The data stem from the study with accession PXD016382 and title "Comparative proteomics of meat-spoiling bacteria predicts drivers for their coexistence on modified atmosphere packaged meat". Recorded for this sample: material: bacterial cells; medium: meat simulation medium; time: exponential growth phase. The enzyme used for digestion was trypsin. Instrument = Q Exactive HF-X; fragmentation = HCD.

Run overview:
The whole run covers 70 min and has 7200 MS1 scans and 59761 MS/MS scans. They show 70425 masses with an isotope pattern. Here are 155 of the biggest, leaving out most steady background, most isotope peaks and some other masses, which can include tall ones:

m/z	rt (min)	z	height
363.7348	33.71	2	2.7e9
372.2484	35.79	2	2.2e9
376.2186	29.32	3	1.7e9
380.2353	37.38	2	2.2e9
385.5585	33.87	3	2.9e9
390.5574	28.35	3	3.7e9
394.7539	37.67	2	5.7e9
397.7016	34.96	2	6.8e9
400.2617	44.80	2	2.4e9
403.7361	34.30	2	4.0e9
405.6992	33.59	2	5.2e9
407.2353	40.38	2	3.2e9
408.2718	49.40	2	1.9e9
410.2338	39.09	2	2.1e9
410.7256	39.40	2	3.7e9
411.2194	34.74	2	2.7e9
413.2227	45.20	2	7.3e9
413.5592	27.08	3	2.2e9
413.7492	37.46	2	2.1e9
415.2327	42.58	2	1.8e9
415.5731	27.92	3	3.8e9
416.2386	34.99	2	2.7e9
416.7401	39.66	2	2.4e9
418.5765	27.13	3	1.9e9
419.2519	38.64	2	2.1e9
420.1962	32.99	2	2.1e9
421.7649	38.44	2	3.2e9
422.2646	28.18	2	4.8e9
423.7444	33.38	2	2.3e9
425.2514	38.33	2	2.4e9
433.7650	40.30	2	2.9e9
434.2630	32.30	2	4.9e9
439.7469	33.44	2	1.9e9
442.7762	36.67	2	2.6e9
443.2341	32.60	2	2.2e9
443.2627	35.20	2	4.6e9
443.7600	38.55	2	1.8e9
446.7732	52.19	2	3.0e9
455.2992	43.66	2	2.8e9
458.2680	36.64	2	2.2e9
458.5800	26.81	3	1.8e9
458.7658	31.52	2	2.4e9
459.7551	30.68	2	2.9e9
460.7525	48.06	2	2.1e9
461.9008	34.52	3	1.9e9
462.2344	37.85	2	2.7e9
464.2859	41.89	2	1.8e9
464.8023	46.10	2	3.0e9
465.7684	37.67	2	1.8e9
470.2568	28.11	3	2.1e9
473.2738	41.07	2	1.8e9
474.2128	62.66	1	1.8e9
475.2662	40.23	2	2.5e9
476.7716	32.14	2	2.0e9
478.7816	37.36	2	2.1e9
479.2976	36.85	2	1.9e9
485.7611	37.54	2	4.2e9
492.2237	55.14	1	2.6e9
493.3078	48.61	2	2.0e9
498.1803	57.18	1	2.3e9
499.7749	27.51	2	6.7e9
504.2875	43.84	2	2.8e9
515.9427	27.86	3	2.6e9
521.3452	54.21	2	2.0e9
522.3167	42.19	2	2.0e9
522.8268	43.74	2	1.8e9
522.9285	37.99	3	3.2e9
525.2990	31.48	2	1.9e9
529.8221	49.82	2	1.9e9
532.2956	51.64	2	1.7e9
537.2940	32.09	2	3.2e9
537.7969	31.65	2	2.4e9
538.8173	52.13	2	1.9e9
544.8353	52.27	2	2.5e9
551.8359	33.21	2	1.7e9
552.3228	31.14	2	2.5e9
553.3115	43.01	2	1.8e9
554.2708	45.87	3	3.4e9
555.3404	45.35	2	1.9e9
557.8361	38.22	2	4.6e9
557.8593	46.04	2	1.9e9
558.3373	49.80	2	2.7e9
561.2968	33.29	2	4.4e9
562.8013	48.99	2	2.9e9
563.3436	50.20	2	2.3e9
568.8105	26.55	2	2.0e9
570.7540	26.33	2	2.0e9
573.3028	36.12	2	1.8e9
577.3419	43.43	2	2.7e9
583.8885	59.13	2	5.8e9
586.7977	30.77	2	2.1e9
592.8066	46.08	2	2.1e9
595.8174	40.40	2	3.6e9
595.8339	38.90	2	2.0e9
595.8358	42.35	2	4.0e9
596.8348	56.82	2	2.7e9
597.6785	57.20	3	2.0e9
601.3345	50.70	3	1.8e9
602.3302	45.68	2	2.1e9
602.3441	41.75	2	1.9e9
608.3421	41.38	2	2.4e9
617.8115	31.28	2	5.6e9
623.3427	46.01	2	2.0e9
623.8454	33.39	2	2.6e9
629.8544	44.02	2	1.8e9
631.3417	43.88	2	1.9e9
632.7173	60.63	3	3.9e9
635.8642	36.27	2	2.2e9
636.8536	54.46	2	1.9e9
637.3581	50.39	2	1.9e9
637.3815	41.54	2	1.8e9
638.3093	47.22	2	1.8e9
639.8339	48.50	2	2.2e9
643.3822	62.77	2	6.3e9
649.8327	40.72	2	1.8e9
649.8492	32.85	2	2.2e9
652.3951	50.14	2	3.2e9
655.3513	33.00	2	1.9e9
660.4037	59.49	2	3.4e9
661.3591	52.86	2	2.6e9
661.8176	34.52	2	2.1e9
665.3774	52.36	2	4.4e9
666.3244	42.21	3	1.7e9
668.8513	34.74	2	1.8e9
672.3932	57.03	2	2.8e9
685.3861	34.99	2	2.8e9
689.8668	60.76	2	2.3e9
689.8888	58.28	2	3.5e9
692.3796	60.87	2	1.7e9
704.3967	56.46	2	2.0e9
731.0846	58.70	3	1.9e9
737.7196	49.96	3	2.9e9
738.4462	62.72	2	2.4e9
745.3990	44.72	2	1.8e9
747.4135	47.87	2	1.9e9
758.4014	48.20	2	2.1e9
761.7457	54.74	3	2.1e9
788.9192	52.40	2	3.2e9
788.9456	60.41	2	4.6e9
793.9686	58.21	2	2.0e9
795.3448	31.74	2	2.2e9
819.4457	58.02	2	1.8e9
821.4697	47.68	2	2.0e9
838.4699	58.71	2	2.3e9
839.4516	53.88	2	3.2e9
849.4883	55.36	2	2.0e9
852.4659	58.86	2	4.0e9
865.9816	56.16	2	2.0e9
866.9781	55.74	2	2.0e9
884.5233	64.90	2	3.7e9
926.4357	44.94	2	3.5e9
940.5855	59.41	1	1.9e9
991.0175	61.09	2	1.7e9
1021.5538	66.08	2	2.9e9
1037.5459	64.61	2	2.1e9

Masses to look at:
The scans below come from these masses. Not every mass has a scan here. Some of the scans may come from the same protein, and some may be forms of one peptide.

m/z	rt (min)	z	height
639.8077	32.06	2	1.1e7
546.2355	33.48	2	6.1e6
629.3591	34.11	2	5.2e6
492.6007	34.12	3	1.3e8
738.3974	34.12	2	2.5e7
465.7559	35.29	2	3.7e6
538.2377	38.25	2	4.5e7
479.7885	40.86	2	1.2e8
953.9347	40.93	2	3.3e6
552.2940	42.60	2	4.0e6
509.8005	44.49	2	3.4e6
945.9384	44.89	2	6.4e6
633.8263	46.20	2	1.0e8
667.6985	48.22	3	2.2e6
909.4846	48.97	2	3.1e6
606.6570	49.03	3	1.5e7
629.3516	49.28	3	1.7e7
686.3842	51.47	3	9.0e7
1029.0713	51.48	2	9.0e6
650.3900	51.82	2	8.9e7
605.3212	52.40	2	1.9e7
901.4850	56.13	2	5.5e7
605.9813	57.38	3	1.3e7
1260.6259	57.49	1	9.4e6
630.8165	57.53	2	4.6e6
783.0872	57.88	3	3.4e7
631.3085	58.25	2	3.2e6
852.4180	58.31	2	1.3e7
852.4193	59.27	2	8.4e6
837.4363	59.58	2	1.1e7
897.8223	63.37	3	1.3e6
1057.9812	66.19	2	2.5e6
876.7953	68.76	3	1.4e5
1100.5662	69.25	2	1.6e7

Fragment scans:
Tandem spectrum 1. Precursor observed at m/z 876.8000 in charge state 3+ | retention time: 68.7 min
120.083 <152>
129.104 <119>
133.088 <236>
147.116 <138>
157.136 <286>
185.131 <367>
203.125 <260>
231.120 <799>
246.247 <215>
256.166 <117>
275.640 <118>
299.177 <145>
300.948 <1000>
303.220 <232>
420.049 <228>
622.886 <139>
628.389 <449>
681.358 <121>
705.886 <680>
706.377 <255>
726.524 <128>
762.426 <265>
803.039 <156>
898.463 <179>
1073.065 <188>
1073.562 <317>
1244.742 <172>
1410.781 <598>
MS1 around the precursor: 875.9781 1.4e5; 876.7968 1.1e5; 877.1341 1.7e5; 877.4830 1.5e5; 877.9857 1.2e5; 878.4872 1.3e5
Fragment annotation:
| m/z | ion |
|---|---|
| 120.083 | imm. F |
| 129.104 | y1-H2O |
| 147.116 | y1 |
| 157.136 | a2 |
| 185.131 | b2 |
| 256.166 | b3 |
| 299.177 | internal-LAN |
| 303.220 | y2 |
| 628.389 | y5 |
| 681.358 | y12^2+ |
| 1073.065 | y19^2+ |
| 1073.562 | y19^2+ iso1 |
Assignment: ALANNPDVLLMDEAFSALDPLN(deam)RK
Confidence in the match: 0.90
Protein: Quaternary amine transport ATP-binding protein (opuAA, A0A1D2KA31)

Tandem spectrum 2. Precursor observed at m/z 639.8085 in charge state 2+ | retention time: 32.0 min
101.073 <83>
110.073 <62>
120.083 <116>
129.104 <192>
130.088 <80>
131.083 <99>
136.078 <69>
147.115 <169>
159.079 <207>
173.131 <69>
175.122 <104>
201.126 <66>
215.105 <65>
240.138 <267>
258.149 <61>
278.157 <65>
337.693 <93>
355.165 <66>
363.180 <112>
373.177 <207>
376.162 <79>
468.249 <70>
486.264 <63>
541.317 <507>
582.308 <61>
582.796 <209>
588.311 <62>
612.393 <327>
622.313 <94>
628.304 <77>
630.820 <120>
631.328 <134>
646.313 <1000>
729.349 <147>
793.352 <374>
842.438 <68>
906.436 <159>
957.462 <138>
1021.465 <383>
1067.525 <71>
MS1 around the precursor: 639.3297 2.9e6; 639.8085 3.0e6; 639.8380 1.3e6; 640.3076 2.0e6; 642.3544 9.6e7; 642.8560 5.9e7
Fragment annotation:
| m/z | ion |
|---|---|
| 129.104 | y1-H2O |
| 130.088 | y1-NH3 |
| 131.083 | a2 |
| 147.115 | y1 |
| 159.079 | b2 |
| 173.131 | internal-TV-CO |
| 201.126 | internal-TV |
| 215.105 | internal-VD |
| 240.138 | b3-H2O |
| 258.149 | b3 |
| 355.165 | b4-H2O |
| 373.177 | b4 |
| 376.162 | internal-DIM(ox) |
| 468.249 | b5-H2O |
| 486.264 | b5 |
| 628.304 | y6-H2O |
| 646.313 | y6 |
| 729.349 | y7-CH4SO |
| 793.352 | y7 |
| 842.438 | y8-CH4SO |
| 906.436 | y8 |
| 957.462 | y9-CH4SO |
| 1021.465 | y9 |
Assignment: GTVDIM(ox)PGESEK
Confidence in the match: 0.99
Protein: Histidine--tRNA ligase (hisS, A0A1D2L7L8)

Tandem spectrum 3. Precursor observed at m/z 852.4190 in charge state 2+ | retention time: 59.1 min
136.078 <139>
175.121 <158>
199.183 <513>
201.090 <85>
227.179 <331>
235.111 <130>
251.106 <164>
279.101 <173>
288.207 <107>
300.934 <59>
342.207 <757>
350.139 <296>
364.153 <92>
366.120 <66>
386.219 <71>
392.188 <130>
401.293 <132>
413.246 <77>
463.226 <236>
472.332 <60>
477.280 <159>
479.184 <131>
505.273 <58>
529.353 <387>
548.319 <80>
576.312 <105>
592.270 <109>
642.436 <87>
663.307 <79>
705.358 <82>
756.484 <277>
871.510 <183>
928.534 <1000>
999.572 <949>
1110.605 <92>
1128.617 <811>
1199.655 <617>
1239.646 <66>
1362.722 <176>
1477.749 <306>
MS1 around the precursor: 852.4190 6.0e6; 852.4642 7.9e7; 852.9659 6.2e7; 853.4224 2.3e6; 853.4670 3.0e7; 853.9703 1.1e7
Fragment annotation:
| m/z | ion |
|---|---|
| 175.121 | y1 |
| 366.120 | b3 |
| 386.219 | y3 |
| 1239.646 | y10 |
Assignment: MSM(ox)VFQNFGLFPNR
Confidence in the match: 0.70
Runners-up: M(ox)SMVFQNFGLFPNR (prob. 0.20)
These differ only in where the modification sits.
Protein: Quaternary amine transport ATP-binding protein (opuAA, A0A1D2KA31)

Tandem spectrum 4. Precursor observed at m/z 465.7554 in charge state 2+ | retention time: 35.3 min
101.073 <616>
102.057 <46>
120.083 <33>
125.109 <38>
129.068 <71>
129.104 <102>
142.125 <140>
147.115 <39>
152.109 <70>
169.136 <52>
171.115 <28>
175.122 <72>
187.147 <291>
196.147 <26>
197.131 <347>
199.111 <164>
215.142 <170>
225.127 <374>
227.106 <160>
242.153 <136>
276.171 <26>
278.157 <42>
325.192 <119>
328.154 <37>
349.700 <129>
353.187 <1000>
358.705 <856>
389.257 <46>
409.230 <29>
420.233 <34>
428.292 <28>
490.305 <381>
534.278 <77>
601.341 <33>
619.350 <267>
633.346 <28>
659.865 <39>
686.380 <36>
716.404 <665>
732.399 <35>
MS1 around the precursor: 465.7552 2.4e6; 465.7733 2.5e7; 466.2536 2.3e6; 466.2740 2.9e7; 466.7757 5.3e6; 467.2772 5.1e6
Fragment annotation: -
Assignment: unknown

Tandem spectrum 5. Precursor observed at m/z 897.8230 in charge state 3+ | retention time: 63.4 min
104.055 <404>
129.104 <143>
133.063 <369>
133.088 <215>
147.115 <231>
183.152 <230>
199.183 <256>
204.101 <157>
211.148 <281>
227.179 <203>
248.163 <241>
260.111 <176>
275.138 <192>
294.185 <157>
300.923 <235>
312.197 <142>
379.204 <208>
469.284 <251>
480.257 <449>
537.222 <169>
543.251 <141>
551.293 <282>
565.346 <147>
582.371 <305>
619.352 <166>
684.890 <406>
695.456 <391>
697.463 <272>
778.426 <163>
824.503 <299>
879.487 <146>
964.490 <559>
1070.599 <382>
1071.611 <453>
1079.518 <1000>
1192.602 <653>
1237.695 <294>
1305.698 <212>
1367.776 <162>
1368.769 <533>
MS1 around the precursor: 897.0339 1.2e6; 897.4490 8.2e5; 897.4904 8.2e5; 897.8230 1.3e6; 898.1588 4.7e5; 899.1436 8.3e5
Fragment annotation:
| m/z | ion |
|---|---|
| 104.055 | imm. M |
| 129.104 | y1-H2O |
| 147.115 | y1 |
| 199.183 | a2 |
| 227.179 | b2 |
| 248.163 | y2 |
| 379.204 | y3 |
| 469.284 | b4 |
| 480.257 | y4 |
| 551.293 | y5 |
| 565.346 | b5-NH3 |
| 582.371 | b5 |
| 695.456 | b6 |
| 778.426 | y7 |
| 824.503 | b7 |
| 964.490 | y9 |
| 1079.518 | y10 |
| 1192.602 | y11 |
| 1237.695 | b12 |
| 1305.698 | y12 |
Assignment: LLNQLIEPTSGAM(ox)LLDGENLATMTK selected as M+2
Confidence in the match: 0.90
Protein: Quaternary amine transport ATP-binding protein (opuAA, A0A1D2KA31)

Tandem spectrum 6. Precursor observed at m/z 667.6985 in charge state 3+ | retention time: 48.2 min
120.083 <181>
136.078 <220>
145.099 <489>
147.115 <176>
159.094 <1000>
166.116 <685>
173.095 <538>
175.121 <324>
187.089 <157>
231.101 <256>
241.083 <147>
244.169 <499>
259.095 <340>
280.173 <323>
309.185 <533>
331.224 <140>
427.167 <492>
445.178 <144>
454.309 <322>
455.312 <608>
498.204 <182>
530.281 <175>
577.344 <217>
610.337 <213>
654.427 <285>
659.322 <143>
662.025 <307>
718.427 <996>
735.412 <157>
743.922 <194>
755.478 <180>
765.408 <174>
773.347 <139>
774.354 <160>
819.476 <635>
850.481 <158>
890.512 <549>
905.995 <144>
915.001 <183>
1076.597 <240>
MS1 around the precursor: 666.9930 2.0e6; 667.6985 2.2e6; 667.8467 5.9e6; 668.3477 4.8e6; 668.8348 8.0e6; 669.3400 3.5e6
Fragment annotation:
| m/z | ion |
|---|---|
| 145.099 | a2 |
| 166.116 | y2^2+ |
| 173.095 | b2 |
| 175.121 | y1 |
| 280.173 | y4^2+ |
| 331.224 | y2 |
| 610.337 | y15^3+ |
| 662.025 | precursor-NH3^3+ |
| 735.412 | y12-NH3^2+ |
| 743.922 | y12^2+ |
| 850.481 | y14^2+ |
| 905.995 | y15-H2O^2+ |
| 915.001 | y15^2+ |
Assignment: TAENVMIRPTTIDIDRR
Confidence in the match: 0.90
Protein: Quaternary amine transport ATP-binding protein (opuAA, A0A1D2KA31)

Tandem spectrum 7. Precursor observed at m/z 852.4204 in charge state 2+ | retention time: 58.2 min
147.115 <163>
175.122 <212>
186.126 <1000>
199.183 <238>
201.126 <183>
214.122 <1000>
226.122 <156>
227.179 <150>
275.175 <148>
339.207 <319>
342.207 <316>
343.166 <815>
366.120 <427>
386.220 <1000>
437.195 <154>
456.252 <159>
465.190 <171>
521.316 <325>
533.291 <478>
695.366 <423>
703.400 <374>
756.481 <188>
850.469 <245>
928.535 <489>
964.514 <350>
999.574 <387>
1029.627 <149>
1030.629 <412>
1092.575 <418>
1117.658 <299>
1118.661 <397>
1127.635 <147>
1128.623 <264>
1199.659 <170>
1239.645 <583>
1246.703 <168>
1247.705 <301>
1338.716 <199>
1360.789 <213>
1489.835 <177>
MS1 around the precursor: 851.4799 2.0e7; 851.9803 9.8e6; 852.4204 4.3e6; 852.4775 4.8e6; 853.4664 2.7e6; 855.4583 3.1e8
Fragment annotation:
| m/z | ion |
|---|---|
| 175.122 | y1 |
| 366.120 | b3 |
| 386.220 | y3 |
| 437.195 | a4 |
| 465.190 | b4 |
| 533.291 | y4 |
| 703.400 | y6 |
| 850.469 | y7 |
| 964.514 | y8 |
| 1092.575 | y9 |
| 1239.645 | y10 |
| 1338.716 | y11 |
Assignment: MSM(ox)VFQNFGLFPNR
Confidence in the match: 0.65
Runners-up: M(ox)SMVFQNFGLFPNR (prob. 0.35)
These differ only in where the modification sits.
Protein: Quaternary amine transport ATP-binding protein (opuAA, A0A1D2KA31)
Probable co-eluting peptide: NVELESPIQAVFVQK (2+), giving y1 147.115, b2 214.122, y2 275.175, b3 343.166, b4 456.252, y4 521.316, y9 1029.627

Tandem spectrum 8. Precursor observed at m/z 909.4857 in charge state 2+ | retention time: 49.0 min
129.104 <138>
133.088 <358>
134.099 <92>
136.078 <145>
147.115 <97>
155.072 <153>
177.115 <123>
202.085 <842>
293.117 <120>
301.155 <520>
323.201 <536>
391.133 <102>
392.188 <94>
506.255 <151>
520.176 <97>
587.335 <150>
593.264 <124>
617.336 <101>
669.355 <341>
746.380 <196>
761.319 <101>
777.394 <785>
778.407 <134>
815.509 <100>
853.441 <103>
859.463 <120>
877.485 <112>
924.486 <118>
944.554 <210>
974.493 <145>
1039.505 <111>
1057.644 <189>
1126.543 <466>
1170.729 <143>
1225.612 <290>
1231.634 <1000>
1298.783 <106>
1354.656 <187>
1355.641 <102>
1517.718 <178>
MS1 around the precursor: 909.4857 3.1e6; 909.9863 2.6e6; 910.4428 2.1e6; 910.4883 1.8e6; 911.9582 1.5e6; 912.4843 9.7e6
Fragment annotation:
| m/z | ion |
|---|---|
| 129.104 | y1-H2O |
| 147.115 | y1 |
| 391.133 | b3 |
| 520.176 | b4 |
| 761.319 | b6 |
| 815.509 | y7 |
| 877.485 | precursor-CH4SO^2+ |
| 944.554 | y8 |
| 1057.644 | y9 |
| 1170.729 | y10 |
| 1298.783 | y11 |
Assignment: DM(ox)QEQLIELQADLKK
Confidence in the match: 0.90
Protein: Quaternary amine transport ATP-binding protein (opuAA, A0A1D2KA31)
Probable co-eluting peptide: SNVYEVSDATFVEETK (2+), giving b2 202.085, b3 301.155, y4 506.255, b5 593.264, y7 853.441, y8 924.486, y9 1039.505, y10 1126.543, y11 1225.612, y12 1354.656, y13 1517.718

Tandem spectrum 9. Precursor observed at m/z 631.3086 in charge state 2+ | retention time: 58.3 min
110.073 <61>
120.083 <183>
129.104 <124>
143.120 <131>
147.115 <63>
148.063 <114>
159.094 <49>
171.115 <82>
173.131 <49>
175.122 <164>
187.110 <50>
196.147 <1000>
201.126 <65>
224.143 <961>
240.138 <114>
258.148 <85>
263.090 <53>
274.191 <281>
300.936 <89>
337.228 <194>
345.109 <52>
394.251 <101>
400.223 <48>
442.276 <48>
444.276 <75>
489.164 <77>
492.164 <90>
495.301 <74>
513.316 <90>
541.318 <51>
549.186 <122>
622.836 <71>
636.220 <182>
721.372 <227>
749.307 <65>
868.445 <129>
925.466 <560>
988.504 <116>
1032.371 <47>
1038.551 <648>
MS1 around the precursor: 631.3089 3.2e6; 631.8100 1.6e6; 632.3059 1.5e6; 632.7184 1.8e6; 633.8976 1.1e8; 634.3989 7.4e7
Fragment annotation:
| m/z | ion |
|---|---|
| 148.063 | y1 |
| 240.138 | b3-H2O |
| 258.148 | b3 |
| 263.090 | y2 |
| 345.109 | internal-N(deam)GGD |
| 442.276 | b5 |
| 492.164 | y5 |
| 495.301 | b6-H2O |
| 513.316 | b6 |
| 549.186 | y6 |
| 636.220 | y7 |
| 749.307 | y8 |
| 868.445 | b10-NH3 |
| 925.466 | b11-NH3 |
Assignment: GSLLAALSGN(deam)GGDE
Confidence in the match: 0.95
Protein: Quaternary amine transport ATP-binding protein (opuAA, A0A1D2KA31)

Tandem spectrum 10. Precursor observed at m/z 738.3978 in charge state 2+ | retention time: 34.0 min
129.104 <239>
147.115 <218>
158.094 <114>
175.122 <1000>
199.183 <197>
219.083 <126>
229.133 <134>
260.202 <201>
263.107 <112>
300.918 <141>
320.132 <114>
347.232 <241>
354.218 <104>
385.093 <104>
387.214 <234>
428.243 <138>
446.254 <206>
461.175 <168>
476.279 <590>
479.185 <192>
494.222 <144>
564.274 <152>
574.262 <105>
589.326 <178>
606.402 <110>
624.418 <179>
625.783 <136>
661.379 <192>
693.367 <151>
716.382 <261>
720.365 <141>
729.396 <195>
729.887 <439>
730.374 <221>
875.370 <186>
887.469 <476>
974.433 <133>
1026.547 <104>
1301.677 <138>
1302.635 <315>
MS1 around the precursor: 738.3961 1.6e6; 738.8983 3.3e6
Fragment annotation:
| m/z | ion |
|---|---|
| 158.094 | y1-NH3 |
| 175.122 | y1 |
| 219.083 | b2 |
| 229.133 | y2-NH3 |
| 320.132 | b3 |
| 589.326 | b5 |
| 661.379 | y7 |
| 729.396 | precursor-H2O^2+ |
| 729.887 | precursor-NH3^2+ |
| 887.469 | y9 |
| 1026.547 | y10-NH3 |
| 1301.677 | b13 |
Assignment: SMTLRPEGTASVAR
Confidence in the match: 0.90
Protein: Histidine--tRNA ligase (hisS, A0A1D2L7L8)

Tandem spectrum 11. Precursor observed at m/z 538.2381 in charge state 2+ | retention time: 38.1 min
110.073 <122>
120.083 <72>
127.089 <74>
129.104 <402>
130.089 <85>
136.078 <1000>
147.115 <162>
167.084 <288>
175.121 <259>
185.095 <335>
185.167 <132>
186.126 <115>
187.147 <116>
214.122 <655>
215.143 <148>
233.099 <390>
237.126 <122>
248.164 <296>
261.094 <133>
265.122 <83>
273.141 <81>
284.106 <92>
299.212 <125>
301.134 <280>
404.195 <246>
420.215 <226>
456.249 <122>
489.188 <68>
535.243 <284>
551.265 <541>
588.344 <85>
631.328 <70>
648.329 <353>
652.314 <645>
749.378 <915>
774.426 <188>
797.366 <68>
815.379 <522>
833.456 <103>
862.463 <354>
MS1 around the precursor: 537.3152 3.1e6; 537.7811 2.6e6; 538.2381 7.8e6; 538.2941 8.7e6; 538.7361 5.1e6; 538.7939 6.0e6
Fragment annotation:
| m/z | ion |
|---|---|
| 120.083 | imm. F |
| 136.078 | imm. Y |
| 175.121 | y1 |
| 233.099 | a2 |
| 261.094 | b2 |
| 404.195 | y3 |
| 551.265 | y4 |
| 652.314 | y5 |
| 797.366 | y6-H2O |
| 815.379 | y6 |
Assignment: EMYTFNDR
Confidence in the match: 0.99
Protein: Histidine--tRNA ligase (hisS, A0A1D2L7L8)
Probable co-eluting peptide: GGVITIDGDTK (2+), giving y1 147.115, b3 214.122, y2 248.164, y4 420.215, y5 535.243, y6 648.329, y7 749.378, y8 862.463

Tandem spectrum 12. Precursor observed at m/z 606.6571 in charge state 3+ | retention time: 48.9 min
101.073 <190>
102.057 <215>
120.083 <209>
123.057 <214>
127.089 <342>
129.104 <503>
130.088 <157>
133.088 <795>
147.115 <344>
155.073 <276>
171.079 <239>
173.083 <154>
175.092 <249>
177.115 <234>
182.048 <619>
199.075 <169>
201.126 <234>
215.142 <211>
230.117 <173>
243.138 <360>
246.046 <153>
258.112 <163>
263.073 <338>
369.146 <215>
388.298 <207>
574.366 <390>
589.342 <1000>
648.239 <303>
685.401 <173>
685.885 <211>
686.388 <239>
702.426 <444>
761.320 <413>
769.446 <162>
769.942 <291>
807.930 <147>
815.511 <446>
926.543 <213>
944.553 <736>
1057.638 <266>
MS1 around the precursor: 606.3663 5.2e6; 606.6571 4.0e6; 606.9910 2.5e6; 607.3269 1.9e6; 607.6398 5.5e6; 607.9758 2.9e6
Same neutral mass as scan 8, in a different charge state and at about the same time. Recurring here: that scan's b6, y1, y7, y8 and y9.
Fragment annotation:
| m/z | ion |
|---|---|
| 101.073 | imm. Q |
| 102.057 | imm. E |
| 129.104 | y1-H2O |
| 130.088 | y1-NH3 |
| 147.115 | y1 |
| 199.075 | b2-CH4SO |
| 263.073 | b2 |
| 388.298 | y3 |
| 574.366 | y5 |
| 648.239 | b5 |
| 685.401 | y6-NH3 |
| 702.426 | y6 |
| 761.320 | b6 |
| 769.446 | y13-H2O^2+ |
| 769.942 | y13-NH3^2+ |
| 815.511 | y7 |
| 926.543 | y8-H2O |
| 944.553 | y8 |
| 1057.638 | y9 |
Assignment: DM(ox)QEQLIELQADLKK
Confidence in the match: 0.99
Protein: Quaternary amine transport ATP-binding protein (opuAA, A0A1D2KA31)

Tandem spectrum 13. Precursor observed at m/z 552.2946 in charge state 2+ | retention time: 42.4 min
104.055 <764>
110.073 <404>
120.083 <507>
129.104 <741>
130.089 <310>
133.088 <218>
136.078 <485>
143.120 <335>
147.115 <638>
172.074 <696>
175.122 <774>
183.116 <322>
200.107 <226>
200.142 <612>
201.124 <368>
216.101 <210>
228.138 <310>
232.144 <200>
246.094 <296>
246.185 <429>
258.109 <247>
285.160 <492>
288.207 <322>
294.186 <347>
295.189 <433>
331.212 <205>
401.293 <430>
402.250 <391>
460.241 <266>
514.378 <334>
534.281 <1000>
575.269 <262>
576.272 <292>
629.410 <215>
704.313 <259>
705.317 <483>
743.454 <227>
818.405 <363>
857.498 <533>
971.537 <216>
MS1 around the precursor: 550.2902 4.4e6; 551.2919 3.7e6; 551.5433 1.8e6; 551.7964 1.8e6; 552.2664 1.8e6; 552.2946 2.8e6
Fragment annotation:
| m/z | ion |
|---|---|
| 104.055 | imm. M |
| 175.122 | y1 |
| 246.094 | b2 |
| 288.207 | y2 |
| 401.293 | y3 |
| 514.378 | y4 |
| 629.410 | y5 |
| 743.454 | y6 |
| 857.498 | y7 |
| 971.537 | y8 |
Assignment: MNNNDILLR selected as M+1
Confidence in the match: 0.98
Protein: DUF1456 domain-containing protein (BTBSAS_50117, A0A1D2LB35)

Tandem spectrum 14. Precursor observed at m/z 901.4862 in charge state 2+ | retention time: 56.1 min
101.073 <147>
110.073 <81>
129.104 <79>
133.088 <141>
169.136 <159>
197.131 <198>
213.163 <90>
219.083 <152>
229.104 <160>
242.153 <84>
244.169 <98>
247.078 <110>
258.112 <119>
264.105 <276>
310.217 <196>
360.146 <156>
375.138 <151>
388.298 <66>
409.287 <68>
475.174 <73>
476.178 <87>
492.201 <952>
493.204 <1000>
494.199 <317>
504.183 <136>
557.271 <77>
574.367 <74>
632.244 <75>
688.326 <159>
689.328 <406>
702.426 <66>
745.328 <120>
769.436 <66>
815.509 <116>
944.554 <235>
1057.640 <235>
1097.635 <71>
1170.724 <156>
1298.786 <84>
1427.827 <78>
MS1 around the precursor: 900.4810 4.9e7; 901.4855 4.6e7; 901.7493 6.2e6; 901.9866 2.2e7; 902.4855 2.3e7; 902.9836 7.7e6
Compared with scan 12, this peptide measures about 15.99 Da lighter. Shared peaks include that scan's y3, y5, y6, y7, y8 and y9. Shifted by that mass: that scan's b2 to 247.078, b5 to 632.244, b6 to 745.328.
Fragment annotation:
| m/z | ion |
|---|---|
| 101.073 | imm. Q |
| 129.104 | y1-H2O |
| 219.083 | a2 |
| 247.078 | b2 |
| 375.138 | b3 |
| 388.298 | y3 |
| 504.183 | b4 |
| 574.367 | y5 |
| 632.244 | b5 |
| 702.426 | y6 |
| 745.328 | b6 |
| 815.509 | y7 |
| 944.554 | y8 |
| 1057.640 | y9 |
| 1170.724 | y10 |
| 1298.786 | y11 |
| 1427.827 | y12 |
Assignment: DMQEQLIELQADLKK
Confidence in the match: 0.99
Protein: Quaternary amine transport ATP-binding protein (opuAA, A0A1D2KA31)

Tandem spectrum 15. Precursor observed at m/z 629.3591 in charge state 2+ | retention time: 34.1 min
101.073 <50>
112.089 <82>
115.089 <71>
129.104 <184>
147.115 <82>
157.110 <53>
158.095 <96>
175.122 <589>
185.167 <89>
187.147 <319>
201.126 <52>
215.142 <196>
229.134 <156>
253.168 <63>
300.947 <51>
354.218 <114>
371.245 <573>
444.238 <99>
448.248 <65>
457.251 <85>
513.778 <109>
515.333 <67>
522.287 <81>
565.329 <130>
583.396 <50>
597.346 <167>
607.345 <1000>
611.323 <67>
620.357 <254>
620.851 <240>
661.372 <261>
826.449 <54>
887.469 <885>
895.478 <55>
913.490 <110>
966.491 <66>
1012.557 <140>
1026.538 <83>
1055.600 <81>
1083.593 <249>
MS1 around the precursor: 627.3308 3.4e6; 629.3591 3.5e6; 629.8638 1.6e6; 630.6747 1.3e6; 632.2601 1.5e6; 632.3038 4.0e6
Compared with scan 10, the neutral mass is about 218.08 Da lighter. The two peak together, so the shorter may have broken off the longer in the ion source. Shared peaks include that scan's y1, y7 and y9. Shifted by that mass: scan 10's b5 to 371.245 (b3 here), b13 to 1083.593 (b11 here).
Fragment annotation:
| m/z | ion |
|---|---|
| 112.089 | imm. R-NH3 |
| 157.110 | y1-H2O |
| 158.095 | y1-NH3 |
| 175.122 | y1 |
| 187.147 | a2 |
| 215.142 | b2 |
| 229.134 | y2-NH3 |
| 354.218 | b3-NH3 |
| 371.245 | b3 |
| 444.238 | y9^2+ |
| 457.251 | b9^2+ |
| 513.778 | y10-NH3^2+ |
| 522.287 | y10^2+ |
| 597.346 | b5 |
| 620.357 | precursor-H2O^2+ |
| 620.851 | precursor-NH3^2+ |
| 661.372 | y7 |
| 826.449 | b8 |
| 887.469 | y9 |
| 895.478 | b9-H2O |
| 913.490 | b9 |
| 1012.557 | b10 |
| 1026.538 | y10-NH3 |
| 1055.600 | a11 |
| 1083.593 | b11 |
Assignment: TLRPEGTASVAR
Confidence in the match: 0.99
Protein: Histidine--tRNA ligase (hisS, A0A1D2L7L8)

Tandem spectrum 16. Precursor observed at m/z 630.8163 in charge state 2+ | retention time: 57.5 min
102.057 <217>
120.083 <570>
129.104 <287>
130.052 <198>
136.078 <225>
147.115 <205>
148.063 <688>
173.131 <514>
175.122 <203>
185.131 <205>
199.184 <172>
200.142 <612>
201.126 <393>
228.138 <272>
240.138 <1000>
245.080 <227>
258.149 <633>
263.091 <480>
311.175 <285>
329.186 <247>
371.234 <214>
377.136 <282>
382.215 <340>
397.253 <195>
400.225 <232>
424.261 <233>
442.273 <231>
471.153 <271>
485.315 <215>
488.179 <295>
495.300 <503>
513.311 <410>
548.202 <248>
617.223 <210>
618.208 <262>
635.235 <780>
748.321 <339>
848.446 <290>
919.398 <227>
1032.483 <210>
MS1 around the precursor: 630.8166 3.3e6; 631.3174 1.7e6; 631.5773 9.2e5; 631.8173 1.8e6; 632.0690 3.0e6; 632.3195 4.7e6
Compared with scan 9, the neutral mass is about 0.98 Da lighter. Recurring here: scan 9's b3, b5, b6, y1 and y2. Shifted by that mass: scan 9's y6 to 548.202, y7 to 635.235, y8 to 748.321.
Fragment annotation:
| m/z | ion |
|---|---|
| 102.057 | imm. E |
| 130.052 | y1-H2O |
| 148.063 | y1 |
| 173.131 | internal-SL-CO |
| 185.131 | internal-LA |
| 201.126 | internal-SL |
| 240.138 | b3-H2O |
| 245.080 | y2-H2O |
| 258.149 | b3 |
| 263.091 | y2 |
| 329.186 | internal-ALSG |
| 371.234 | b4 |
| 377.136 | y4 |
| 424.261 | b5-H2O |
| 442.273 | b5 |
| 485.315 | a6 |
| 495.300 | b6-H2O |
| 513.311 | b6 |
| 548.202 | y6 |
| 617.223 | y7-H2O |
| 618.208 | y7-NH3 |
| 635.235 | y7 |
| 748.321 | y8 |
Assignment: GSLLAALSGNGGDE
Confidence in the match: 0.99
Protein: Quaternary amine transport ATP-binding protein (opuAA, A0A1D2KA31)

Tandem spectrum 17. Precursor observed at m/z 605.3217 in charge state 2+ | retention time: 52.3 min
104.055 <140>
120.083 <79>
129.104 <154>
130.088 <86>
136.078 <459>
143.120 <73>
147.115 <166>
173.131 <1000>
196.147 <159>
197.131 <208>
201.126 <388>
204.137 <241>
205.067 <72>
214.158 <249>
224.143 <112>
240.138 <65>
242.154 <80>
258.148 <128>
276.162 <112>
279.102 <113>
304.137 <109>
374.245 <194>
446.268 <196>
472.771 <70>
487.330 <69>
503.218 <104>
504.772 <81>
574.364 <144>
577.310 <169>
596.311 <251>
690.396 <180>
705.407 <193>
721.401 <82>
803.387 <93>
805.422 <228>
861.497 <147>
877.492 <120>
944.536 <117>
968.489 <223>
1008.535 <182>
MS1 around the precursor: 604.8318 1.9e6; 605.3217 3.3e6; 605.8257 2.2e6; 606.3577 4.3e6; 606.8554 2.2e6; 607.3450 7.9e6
Fragment annotation:
| m/z | ion |
|---|---|
| 104.055 | imm. M |
| 129.104 | y1-H2O |
| 130.088 | y1-NH3 |
| 136.078 | imm. Y |
| 147.115 | y1 |
| 214.158 | a2 |
| 224.143 | b2-H2O |
| 242.154 | b2 |
| 258.148 | y2-H2O |
| 276.162 | y2 |
| 279.102 | internal-YD |
| 446.268 | y4 |
| 503.218 | b4-NH3 |
| 577.310 | y5 |
| 596.311 | precursor-H2O^2+ |
| 690.396 | y6 |
| 803.387 | b7-H2O |
| 805.422 | y7 |
| 968.489 | y8 |
Assignment: QLYDLMGIEK
Confidence in the match: 0.99
Protein: Magnesium transporter (BTBSAS_30075, A0A1D2K7D8)
Probable co-eluting peptide: SIM(ox)GVMSLGIGK (2+), giving b2 201.126, y2 204.137, y4 374.245, y5 487.330, y6 574.364, y7 705.407, y9 861.497, y10 1008.535

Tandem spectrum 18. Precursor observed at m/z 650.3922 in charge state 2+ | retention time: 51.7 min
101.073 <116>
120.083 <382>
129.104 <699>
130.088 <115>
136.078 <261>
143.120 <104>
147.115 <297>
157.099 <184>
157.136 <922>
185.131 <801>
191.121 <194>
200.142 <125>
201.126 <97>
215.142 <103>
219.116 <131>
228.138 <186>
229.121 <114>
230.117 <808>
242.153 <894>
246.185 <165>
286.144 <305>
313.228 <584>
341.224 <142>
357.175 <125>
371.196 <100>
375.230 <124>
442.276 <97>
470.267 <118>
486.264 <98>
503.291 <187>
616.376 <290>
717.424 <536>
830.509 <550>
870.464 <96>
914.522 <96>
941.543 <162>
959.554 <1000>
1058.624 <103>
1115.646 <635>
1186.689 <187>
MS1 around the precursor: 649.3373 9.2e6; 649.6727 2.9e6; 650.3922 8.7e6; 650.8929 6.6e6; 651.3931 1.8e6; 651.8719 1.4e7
Fragment annotation:
| m/z | ion |
|---|---|
| 101.073 | imm. Q |
| 129.104 | y1-H2O |
| 130.088 | y1-NH3 |
| 147.115 | y1 |
| 157.099 | internal-GV |
| 157.136 | a2 |
| 185.131 | b2 |
| 201.126 | internal-VE-CO |
| 215.142 | internal-LT |
| 228.138 | internal-AGV |
| 229.121 | internal-VE |
| 242.153 | b3 |
| 246.185 | y2 |
| 286.144 | internal-GVE |
| 313.228 | a4 |
| 341.224 | b4 |
| 371.196 | internal-LQE |
| 375.230 | y3 |
| 470.267 | b5 |
| 486.264 | y4-NH3 |
| 503.291 | y4 |
| 616.376 | y5 |
| 717.424 | y6 |
| 830.509 | y7 |
| 941.543 | y8-H2O |
| 959.554 | y8 |
| 1058.624 | y9 |
| 1115.646 | y10 |
| 1186.689 | y11 |
Assignment: LAGVELTLQEVK
Confidence in the match: 0.99
Protein: DUF1456 domain-containing protein (BTBSAS_50117, A0A1D2LB35)

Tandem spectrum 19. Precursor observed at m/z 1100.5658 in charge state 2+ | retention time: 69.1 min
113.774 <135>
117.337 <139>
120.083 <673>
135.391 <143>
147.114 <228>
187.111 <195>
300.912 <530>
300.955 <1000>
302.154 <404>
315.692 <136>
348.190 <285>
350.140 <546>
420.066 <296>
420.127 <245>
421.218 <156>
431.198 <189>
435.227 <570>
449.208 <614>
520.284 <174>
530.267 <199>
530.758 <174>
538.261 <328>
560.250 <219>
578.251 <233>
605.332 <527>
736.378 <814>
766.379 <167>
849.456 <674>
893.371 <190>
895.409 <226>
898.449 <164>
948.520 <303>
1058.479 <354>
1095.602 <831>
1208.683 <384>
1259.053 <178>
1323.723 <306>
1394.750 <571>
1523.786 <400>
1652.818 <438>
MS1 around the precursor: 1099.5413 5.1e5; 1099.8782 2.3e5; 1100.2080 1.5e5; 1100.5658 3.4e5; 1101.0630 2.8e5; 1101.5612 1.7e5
Fragment annotation:
| m/z | ion |
|---|---|
| 120.083 | imm. F |
| 147.114 | y1 |
| 187.111 | b2 |
| 348.190 | y4 |
| 350.140 | internal-SFD |
| 431.198 | b4-H2O |
| 435.227 | y5 |
| 449.208 | b4 |
| 530.267 | b5-H2O |
| 605.332 | y7 |
| 736.378 | y8 |
| 849.456 | y9 |
| 948.520 | y10 |
| 1095.602 | y11 |
| 1208.683 | y12 |
| 1394.750 | y14 |
| 1523.786 | y15 |
| 1652.818 | b15 |
Assignment: VSFDVEEGEIFVIMGLSGSGK
Confidence in the match: 0.99
Protein: Quaternary amine transport ATP-binding protein (opuAA, A0A1D2KA31)

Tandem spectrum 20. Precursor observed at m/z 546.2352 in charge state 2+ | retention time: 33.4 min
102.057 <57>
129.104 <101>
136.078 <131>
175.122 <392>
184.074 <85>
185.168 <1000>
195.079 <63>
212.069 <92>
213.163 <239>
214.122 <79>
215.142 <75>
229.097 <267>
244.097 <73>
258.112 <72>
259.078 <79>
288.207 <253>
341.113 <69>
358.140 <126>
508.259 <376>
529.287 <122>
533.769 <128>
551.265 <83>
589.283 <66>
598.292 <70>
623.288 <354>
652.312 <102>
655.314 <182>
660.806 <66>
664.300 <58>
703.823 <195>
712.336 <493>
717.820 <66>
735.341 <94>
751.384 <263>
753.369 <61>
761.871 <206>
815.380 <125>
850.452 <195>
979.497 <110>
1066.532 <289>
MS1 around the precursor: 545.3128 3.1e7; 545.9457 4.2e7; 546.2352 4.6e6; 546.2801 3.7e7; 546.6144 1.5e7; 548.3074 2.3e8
Compared with scan 11, this peptide measures about 15.99 Da heavier. The peaks in common include scan 11's y1, y4, y5 and y6.
Fragment annotation:
| m/z | ion |
|---|---|
| 102.057 | a1 |
| 136.078 | imm. Y |
| 175.122 | y1 |
| 259.078 | b2-H2O |
| 551.265 | y4 |
| 652.312 | y5 |
| 815.380 | y6 |
Assignment: EM(ox)YTFNDR
Confidence in the match: 0.90
Protein: Histidine--tRNA ligase (hisS, A0A1D2L7L8)

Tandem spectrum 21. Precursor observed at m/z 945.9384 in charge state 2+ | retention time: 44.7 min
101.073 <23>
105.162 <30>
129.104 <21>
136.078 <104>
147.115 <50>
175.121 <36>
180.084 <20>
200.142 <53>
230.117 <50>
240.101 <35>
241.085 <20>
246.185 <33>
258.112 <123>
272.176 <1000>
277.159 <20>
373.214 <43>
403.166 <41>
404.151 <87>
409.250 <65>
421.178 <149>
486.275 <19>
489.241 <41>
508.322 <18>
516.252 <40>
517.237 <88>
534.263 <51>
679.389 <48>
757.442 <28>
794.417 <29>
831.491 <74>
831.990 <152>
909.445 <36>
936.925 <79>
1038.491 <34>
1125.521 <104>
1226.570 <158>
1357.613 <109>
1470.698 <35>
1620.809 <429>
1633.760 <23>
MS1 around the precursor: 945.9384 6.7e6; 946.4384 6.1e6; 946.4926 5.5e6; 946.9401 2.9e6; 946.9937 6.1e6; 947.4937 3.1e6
Fragment annotation:
| m/z | ion |
|---|---|
| 101.073 | a1 |
| 129.104 | y1-H2O |
| 136.078 | imm. Y |
| 147.115 | y1 |
| 230.117 | a2 |
| 240.101 | b2-H2O |
| 241.085 | b2-NH3 |
| 246.185 | y2 |
| 258.112 | b2 |
| 277.159 | internal-YL |
| 403.166 | b3-H2O |
| 404.151 | b3-NH3 |
| 409.250 | y3 |
| 421.178 | b3 |
| 508.322 | y4 |
| 516.252 | b4-H2O |
| 517.237 | b4-NH3 |
| 534.263 | b4 |
| 679.389 | y6 |
| 794.417 | y7 |
| 909.445 | y8 |
| 936.925 | precursor-H2O^2+ |
| 1038.491 | y9 |
| 1125.521 | y10 |
| 1226.570 | y11 |
| 1357.613 | y12 |
| 1470.698 | y13 |
| 1633.760 | y14 |
Assignment: QEYLMTSEDDGNVYVK
Confidence in the match: 0.99
Protein: DUF1456 domain-containing protein (BTBSAS_50117, A0A1D2LB35)

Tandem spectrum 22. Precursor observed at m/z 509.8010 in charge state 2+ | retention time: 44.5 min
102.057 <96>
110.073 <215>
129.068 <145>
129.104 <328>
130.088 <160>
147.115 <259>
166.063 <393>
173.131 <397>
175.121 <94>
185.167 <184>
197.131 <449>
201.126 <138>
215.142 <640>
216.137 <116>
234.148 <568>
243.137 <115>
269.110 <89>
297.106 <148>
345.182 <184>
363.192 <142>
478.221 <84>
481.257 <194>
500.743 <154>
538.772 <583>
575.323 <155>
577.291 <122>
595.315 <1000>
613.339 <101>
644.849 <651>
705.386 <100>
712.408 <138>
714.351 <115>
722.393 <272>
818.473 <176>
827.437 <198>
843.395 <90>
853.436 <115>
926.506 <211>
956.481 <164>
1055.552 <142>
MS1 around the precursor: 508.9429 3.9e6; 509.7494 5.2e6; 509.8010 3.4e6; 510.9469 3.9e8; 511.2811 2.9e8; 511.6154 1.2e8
Fragment annotation:
| m/z | ion |
|---|---|
| 129.104 | y1-H2O |
| 130.088 | y1-NH3 |
| 147.115 | y1 |
| 173.131 | a2 |
| 201.126 | b2 |
| 216.137 | y2-H2O |
| 234.148 | y2 |
| 705.386 | y6 |
| 818.473 | y7 |
Assignment: SLLDDKLSK
Confidence in the match: 0.99
Protein: Quaternary amine transport ATP-binding protein (opuAA, A0A1D2KA31)

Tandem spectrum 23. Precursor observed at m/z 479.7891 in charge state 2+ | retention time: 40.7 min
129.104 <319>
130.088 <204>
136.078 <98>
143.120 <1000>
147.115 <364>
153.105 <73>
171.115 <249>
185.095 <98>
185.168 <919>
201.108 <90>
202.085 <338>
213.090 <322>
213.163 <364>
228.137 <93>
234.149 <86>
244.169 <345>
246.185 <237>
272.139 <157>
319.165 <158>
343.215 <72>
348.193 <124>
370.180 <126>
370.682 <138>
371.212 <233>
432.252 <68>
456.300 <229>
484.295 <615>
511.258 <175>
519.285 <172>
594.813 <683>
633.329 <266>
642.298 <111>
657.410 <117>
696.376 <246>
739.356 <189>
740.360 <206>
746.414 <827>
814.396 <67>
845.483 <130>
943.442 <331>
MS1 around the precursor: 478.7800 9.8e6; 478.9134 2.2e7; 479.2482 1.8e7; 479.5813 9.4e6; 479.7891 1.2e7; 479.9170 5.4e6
Fragment annotation:
| m/z | ion |
|---|---|
| 129.104 | y1-H2O |
| 130.088 | y1-NH3 |
| 147.115 | y1 |
| 185.168 | a2 |
| 213.163 | b2 |
| 319.165 | y3 |
| 432.252 | y4 |
| 519.285 | y5 |
| 633.329 | y6 |
| 746.414 | y7 |
| 845.483 | y8 |
Assignment: LVINSLGDK
Confidence in the match: 0.99
Protein: Histidine--tRNA ligase (hisS, A0A1D2L7L8)
Probable co-eluting peptide: RDVLPDPMYNSK (3+), giving y2 234.149, b2 272.139, y3 348.193, b3 371.212, b4 484.295, y4 511.258, y5 642.298, b6 696.376, y6 739.356

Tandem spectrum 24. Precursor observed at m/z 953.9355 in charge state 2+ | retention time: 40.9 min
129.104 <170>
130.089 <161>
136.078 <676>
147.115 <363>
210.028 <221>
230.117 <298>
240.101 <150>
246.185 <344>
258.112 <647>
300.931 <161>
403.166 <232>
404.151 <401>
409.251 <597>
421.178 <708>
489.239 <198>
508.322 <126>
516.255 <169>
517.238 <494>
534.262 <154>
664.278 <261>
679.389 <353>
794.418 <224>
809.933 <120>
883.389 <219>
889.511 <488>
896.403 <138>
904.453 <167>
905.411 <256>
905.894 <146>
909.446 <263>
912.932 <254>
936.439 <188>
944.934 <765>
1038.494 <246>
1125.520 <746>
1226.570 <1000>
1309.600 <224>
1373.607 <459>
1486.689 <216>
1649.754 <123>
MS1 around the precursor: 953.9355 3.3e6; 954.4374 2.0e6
Compared with scan 21, the neutral mass is about 15.99 Da heavier. The peaks in common include scan 21's y3, y4, y6, y7, y8, y9, y10 and y11. Moved by the same mass: scan 21's y12 to 1373.607, y13 to 1486.689, y14 to 1649.754.
Fragment annotation:
| m/z | ion |
|---|---|
| 129.104 | y1-H2O |
| 130.089 | y1-NH3 |
| 136.078 | imm. Y |
| 147.115 | y1 |
| 230.117 | a2 |
| 240.101 | b2-H2O |
| 246.185 | y2 |
| 258.112 | b2 |
| 403.166 | b3-H2O |
| 404.151 | b3-NH3 |
| 409.251 | y3 |
| 421.178 | b3 |
| 508.322 | y4 |
| 516.255 | b4-H2O |
| 517.238 | b4-NH3 |
| 534.262 | b4 |
| 664.278 | b5-NH3 |
| 679.389 | y6 |
| 794.418 | y7 |
| 909.446 | y8 |
| 944.934 | precursor-H2O^2+ |
| 1038.494 | y9 |
| 1125.520 | y10 |
| 1226.570 | y11 |
| 1373.607 | y12 |
| 1486.689 | y13 |
| 1649.754 | y14 |
Assignment: QEYLM(ox)TSEDDGNVYVK
Confidence in the match: 0.99
Protein: DUF1456 domain-containing protein (BTBSAS_50117, A0A1D2LB35)

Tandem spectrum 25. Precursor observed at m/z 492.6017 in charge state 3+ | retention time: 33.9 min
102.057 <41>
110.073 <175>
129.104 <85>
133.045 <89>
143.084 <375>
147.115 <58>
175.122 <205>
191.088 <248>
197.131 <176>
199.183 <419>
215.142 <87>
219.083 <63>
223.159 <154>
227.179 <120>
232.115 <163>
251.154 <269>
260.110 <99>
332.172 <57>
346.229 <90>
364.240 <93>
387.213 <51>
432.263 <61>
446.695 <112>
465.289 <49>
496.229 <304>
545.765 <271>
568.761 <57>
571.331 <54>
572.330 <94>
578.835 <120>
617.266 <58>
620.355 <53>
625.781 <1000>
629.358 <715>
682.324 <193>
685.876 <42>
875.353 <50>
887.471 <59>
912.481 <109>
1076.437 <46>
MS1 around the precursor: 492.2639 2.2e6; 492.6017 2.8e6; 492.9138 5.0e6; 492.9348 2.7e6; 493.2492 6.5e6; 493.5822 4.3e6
The same neutral mass as scan 10, at another charge and at about the same time. Recurring here: that scan's b2, y1 and y9.
Fragment annotation:
| m/z | ion |
|---|---|
| 102.057 | imm. E |
| 175.122 | y1 |
| 191.088 | a2 |
| 219.083 | b2 |
| 432.263 | y4 |
| 578.835 | y11^2+ |
| 620.355 | y12-H2O^2+ |
| 629.358 | y12^2+ |
| 685.876 | y13-H2O^2+ |
| 887.471 | y9 |
Assignment: SMTLRPEGTASVAR
Confidence in the match: 0.90
Protein: Histidine--tRNA ligase (hisS, A0A1D2L7L8)

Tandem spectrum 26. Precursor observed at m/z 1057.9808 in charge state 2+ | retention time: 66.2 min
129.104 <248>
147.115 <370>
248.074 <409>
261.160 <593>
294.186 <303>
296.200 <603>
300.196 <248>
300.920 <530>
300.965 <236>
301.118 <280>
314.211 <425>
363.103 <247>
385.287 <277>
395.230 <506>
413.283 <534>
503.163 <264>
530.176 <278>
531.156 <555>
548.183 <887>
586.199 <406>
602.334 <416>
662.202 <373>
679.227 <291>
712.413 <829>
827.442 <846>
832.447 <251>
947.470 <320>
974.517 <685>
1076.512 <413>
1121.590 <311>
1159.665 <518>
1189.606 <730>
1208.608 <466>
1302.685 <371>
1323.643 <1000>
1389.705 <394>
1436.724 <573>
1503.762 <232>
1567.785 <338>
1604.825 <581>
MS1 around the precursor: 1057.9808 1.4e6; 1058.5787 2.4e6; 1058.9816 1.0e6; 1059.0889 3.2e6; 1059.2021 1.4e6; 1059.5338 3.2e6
Fragment annotation:
| m/z | ion |
|---|---|
| 129.104 | y1-H2O |
| 147.115 | y1 |
| 248.074 | b2 |
| 294.186 | y2 |
| 301.118 | internal-DNA |
| 363.103 | b3 |
| 395.230 | y3 |
| 530.176 | b5-H2O |
| 531.156 | b5-NH3 |
| 548.183 | b5 |
| 662.202 | b6-NH3 |
| 679.227 | b6 |
| 712.413 | y6 |
| 827.442 | y7 |
| 974.517 | y8 |
| 1121.590 | y9 |
| 1208.608 | y10 |
| 1323.643 | y11 |
| 1436.724 | y12 |
| 1567.785 | y13 |
Assignment: SC(cam)DNAMIDSFFN(deam)GFITFK
Confidence in the match: 0.99
Protein: DUF1456 domain-containing protein (BTBSAS_50117, A0A1D2LB35)

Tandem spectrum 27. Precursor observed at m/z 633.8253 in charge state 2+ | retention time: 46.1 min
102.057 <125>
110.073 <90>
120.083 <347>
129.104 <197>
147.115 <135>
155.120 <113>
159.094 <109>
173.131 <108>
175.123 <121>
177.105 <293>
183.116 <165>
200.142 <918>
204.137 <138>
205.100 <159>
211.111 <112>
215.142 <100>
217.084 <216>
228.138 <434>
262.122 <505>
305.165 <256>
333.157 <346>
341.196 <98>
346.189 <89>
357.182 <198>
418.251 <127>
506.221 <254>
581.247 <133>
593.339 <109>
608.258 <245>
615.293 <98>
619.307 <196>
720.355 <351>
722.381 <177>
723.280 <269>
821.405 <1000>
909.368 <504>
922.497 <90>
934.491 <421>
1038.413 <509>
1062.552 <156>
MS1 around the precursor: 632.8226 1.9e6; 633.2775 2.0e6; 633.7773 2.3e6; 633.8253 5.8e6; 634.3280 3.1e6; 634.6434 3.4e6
Fragment annotation:
| m/z | ion |
|---|---|
| 120.083 | imm. F |
| 175.123 | y1 |
| 177.105 | a2 |
| 205.100 | b2 |
| 215.142 | internal-IT |
| 262.122 | b3 |
| 305.165 | a4 |
| 333.157 | b4 |
| 346.189 | y4 |
| 506.221 | y5 |
| 619.307 | y6 |
| 720.355 | y7 |
| 821.405 | y8 |
| 934.491 | y9 |
| 1062.552 | y11 |
Assignment: GFGAITTLC(cam)GGGR
Confidence in the match: 0.99
Protein: Histidine--tRNA ligase (hisS, A0A1D2L7L8)

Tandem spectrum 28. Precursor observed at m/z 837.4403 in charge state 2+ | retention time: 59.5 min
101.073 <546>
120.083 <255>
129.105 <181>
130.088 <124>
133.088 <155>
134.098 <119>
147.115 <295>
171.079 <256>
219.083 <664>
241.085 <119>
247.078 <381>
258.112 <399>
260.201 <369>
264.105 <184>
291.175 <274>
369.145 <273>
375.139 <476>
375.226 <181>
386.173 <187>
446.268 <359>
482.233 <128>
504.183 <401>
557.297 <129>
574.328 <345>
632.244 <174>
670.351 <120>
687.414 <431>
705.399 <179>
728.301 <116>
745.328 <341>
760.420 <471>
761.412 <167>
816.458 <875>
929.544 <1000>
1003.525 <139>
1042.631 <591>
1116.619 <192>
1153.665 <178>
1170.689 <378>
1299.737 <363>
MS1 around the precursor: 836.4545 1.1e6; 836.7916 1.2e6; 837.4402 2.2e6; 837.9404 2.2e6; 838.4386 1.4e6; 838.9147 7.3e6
Against scan 14, this peptide measures about 128.09 Da lighter. Shared peaks include scan 14's b2, b3, b4, b5 and b6. Shifted by that mass: that scan's y3 to 260.201 (y2 here), y5 to 446.268 (y4 here), y6 to 574.328 (y5 here), y7 to 687.414 (y6 here), y8 to 816.458 (y7 here).
Fragment annotation:
| m/z | ion |
|---|---|
| 101.073 | imm. Q |
| 129.105 | y1-H2O |
| 130.088 | y1-NH3 |
| 147.115 | y1 |
| 219.083 | a2 |
| 247.078 | b2 |
| 258.112 | internal-QE |
| 260.201 | y2 |
| 375.139 | b3 |
| 375.226 | y3 |
| 386.173 | internal-QEQ |
| 446.268 | y4 |
| 504.183 | b4 |
| 557.297 | y5-NH3 |
| 574.328 | y5 |
| 632.244 | b5 |
| 687.414 | y6 |
| 705.399 | y12-H2O^2+ |
| 728.301 | b6-NH3 |
| 745.328 | b6 |
| 816.458 | y7 |
| 929.544 | y8 |
| 1042.631 | y9 |
| 1153.665 | y10-NH3 |
| 1170.689 | y10 |
| 1299.737 | y11 |
Assignment: DMQEQLIELQADLK
Confidence in the match: 0.99
Protein: Quaternary amine transport ATP-binding protein (opuAA, A0A1D2KA31)

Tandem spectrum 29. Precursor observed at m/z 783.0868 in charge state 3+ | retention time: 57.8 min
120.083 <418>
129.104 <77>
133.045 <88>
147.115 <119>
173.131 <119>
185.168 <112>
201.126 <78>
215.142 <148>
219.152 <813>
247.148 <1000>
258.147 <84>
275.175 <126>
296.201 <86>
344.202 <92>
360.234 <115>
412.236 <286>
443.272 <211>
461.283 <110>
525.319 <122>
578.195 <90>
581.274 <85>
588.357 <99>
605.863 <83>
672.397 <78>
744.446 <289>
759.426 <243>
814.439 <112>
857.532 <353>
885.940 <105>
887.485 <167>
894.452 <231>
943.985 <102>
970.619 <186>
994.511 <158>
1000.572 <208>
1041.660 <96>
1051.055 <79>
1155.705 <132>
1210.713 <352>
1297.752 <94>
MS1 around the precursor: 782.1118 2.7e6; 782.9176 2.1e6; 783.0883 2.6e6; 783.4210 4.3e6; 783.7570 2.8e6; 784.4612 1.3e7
Fragment annotation:
| m/z | ion |
|---|---|
| 120.083 | imm. F |
| 129.104 | y1-H2O |
| 133.045 | imm. C(cam) |
| 147.115 | y1 |
| 173.131 | internal-TV-CO |
| 201.126 | internal-TV |
| 215.142 | internal-IT |
| 219.152 | a2 |
| 247.148 | b2 |
| 258.147 | y2-NH3 |
| 275.175 | y2 |
| 360.234 | b3 |
| 412.236 | y3 |
| 443.272 | b4-H2O |
| 461.283 | b4 |
| 525.319 | y4 |
| 605.863 | y10^2+ |
| 672.397 | y5 |
| 759.426 | y6 |
| 814.439 | y14^2+ |
| 885.940 | y15-NH3^2+ |
| 887.485 | y7 |
| 894.452 | y15^2+ |
| 943.985 | y16^2+ |
| 994.511 | y17^2+ |
| 1000.572 | y8 |
| 1051.055 | y18^2+ |
| 1210.713 | y10 |
| 1297.752 | y11 |
Assignment: VFITVC(cam)SENSPILQSFIHQK
Confidence in the match: 0.99
Protein: Magnesium transporter (BTBSAS_30075, A0A1D2K7D8)

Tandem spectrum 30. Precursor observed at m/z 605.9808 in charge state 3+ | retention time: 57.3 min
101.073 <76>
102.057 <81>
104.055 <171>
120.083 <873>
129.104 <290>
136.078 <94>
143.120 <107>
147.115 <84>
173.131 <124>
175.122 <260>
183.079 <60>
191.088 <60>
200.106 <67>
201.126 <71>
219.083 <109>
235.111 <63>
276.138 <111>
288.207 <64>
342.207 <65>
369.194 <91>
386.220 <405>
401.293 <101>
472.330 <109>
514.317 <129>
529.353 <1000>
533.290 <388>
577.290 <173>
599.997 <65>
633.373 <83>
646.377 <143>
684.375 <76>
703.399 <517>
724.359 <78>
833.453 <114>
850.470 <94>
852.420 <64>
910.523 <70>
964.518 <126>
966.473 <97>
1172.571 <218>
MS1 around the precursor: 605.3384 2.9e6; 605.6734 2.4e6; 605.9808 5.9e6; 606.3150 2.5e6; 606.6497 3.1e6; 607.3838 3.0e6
Fragment annotation:
| m/z | ion |
|---|---|
| 101.073 | imm. Q |
| 104.055 | imm. M |
| 120.083 | imm. F |
| 175.122 | y1 |
| 191.088 | internal-MS-CO |
| 219.083 | internal-MS |
| 276.138 | internal-FQ |
| 369.194 | y3-NH3 |
| 386.220 | y3 |
| 533.290 | y4 |
| 577.290 | b5 |
| 646.377 | y5 |
| 703.399 | y6 |
| 724.359 | b6 |
| 850.470 | y7 |
| 852.420 | b7 |
| 964.518 | y8 |
| 966.473 | b8 |
Assignment: KMSMVFQNFGLFPNR
Confidence in the match: 0.99
Protein: Quaternary amine transport ATP-binding protein (opuAA, A0A1D2KA31)

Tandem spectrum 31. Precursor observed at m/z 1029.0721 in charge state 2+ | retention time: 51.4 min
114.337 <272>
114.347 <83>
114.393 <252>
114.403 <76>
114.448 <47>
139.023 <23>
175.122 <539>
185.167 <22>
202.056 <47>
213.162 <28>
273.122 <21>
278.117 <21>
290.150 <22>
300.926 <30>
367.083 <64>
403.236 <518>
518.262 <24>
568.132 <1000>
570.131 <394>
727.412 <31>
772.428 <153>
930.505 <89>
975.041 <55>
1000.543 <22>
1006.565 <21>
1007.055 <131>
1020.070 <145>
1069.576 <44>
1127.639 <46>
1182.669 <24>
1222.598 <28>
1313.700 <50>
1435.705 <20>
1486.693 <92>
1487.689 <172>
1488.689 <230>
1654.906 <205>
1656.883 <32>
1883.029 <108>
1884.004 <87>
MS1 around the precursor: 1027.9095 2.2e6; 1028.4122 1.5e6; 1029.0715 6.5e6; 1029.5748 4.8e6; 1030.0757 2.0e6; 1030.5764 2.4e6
Fragment annotation:
| m/z | ion |
|---|---|
| 175.122 | y1 |
| 185.167 | a2 |
| 213.162 | b2 |
| 273.122 | y2-NH3 |
| 290.150 | y2 |
| 403.236 | y3 |
| 518.262 | y4 |
| 727.412 | b7 |
| 772.428 | y13^2+ |
| 930.505 | y8 |
| 1020.070 | precursor-H2O^2+ |
| 1069.576 | y9-NH3 |
| 1127.639 | b10 |
| 1182.669 | y10-NH3 |
| 1313.700 | y11-NH3 |
| 1654.906 | b15 |
| 1883.029 | b17 |
Assignment: VLTAENVMIRPTTIDIDR
Confidence in the match: 0.90
Protein: Quaternary amine transport ATP-binding protein (opuAA, A0A1D2KA31)

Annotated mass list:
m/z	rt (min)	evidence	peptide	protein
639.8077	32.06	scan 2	GTVDIM(ox)PGESEK	hisS
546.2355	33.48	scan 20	EM(ox)YTFNDR	hisS
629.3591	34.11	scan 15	TLRPEGTASVAR	hisS
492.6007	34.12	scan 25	SMTLRPEGTASVAR	hisS
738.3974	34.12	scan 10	SMTLRPEGTASVAR	hisS
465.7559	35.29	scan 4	not assigned	-
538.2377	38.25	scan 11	EMYTFNDR	hisS
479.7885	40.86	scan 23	LVINSLGDK	hisS
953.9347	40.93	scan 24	QEYLM(ox)TSEDDGNVYVK	DUF1456 domain-containing protein (A0A1D2LB35)
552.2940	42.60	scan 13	MNNNDILLR selected as M+1	DUF1456 domain-containing protein (A0A1D2LB35)
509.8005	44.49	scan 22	SLLDDKLSK	opuAA
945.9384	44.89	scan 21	QEYLMTSEDDGNVYVK	DUF1456 domain-containing protein (A0A1D2LB35)
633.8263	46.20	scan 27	GFGAITTLC(cam)GGGR	hisS
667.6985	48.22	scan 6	TAENVMIRPTTIDIDRR	opuAA
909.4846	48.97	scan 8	DM(ox)QEQLIELQADLKK	opuAA
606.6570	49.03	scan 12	DM(ox)QEQLIELQADLKK	opuAA
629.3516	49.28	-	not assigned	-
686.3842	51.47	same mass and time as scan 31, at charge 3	VLTAENVMIRPTTIDIDR	opuAA
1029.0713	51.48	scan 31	VLTAENVMIRPTTIDIDR	opuAA
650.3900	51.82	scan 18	LAGVELTLQEVK	DUF1456 domain-containing protein (A0A1D2LB35)
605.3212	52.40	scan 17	QLYDLMGIEK	Magnesium transporter (A0A1D2K7D8)
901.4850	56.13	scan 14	DMQEQLIELQADLKK	opuAA
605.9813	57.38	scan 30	KMSMVFQNFGLFPNR	opuAA
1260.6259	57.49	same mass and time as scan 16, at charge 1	GSLLAALSGNGGDE	opuAA
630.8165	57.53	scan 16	GSLLAALSGNGGDE	opuAA
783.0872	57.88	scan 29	VFITVC(cam)SENSPILQSFIHQK	Magnesium transporter (A0A1D2K7D8)
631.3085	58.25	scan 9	GSLLAALSGN(deam)GGDE	opuAA
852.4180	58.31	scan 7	MSM(ox)VFQNFGLFPNR (site uncertain)	opuAA
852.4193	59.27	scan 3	MSM(ox)VFQNFGLFPNR (site uncertain)	opuAA
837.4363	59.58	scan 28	DMQEQLIELQADLK	opuAA
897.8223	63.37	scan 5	LLNQLIEPTSGAM(ox)LLDGENLATMTK selected as M+2	opuAA
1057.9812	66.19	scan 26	SC(cam)DNAMIDSFFN(deam)GFITFK	DUF1456 domain-containing protein (A0A1D2LB35)
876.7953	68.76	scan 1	ALANNPDVLLMDEAFSALDPLN(deam)RK	opuAA
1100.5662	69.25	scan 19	VSFDVEEGEIFVIMGLSGSGK	opuAA

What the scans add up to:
- Scans 1, 3, 5, 6, 7, 8, 9, 12, 14, 16, 19, 22, 28, 30 and 31: 11 peptides of Quaternary amine transport ATP-binding protein (opuAA, A0A1D2KA31). These scans cover residues 22-30, 46-66, 72-96, 106-120, 177-215, 272-290 and 381-394 of its 394 residues.
- Scans 2, 10, 11, 15, 20, 23, 25 and 27: 6 peptides of Histidine--tRNA ligase (hisS, A0A1D2L7L8). These scans cover residues 8-19, 64-71, 75-88, 162-170 and 276-288 of its 428 residues.
- Scans 13, 18, 21, 24 and 26: 4 peptides of DUF1456 domain-containing protein (BTBSAS_50117, A0A1D2LB35). These scans cover residues 1-9, 27-38 and 44-77 of its 166 residues.
- Scans 17 and 29: 2 peptides of Magnesium transporter (BTBSAS_30075, A0A1D2K7D8). These scans cover residues 102-121 and 171-180 of its 314 residues.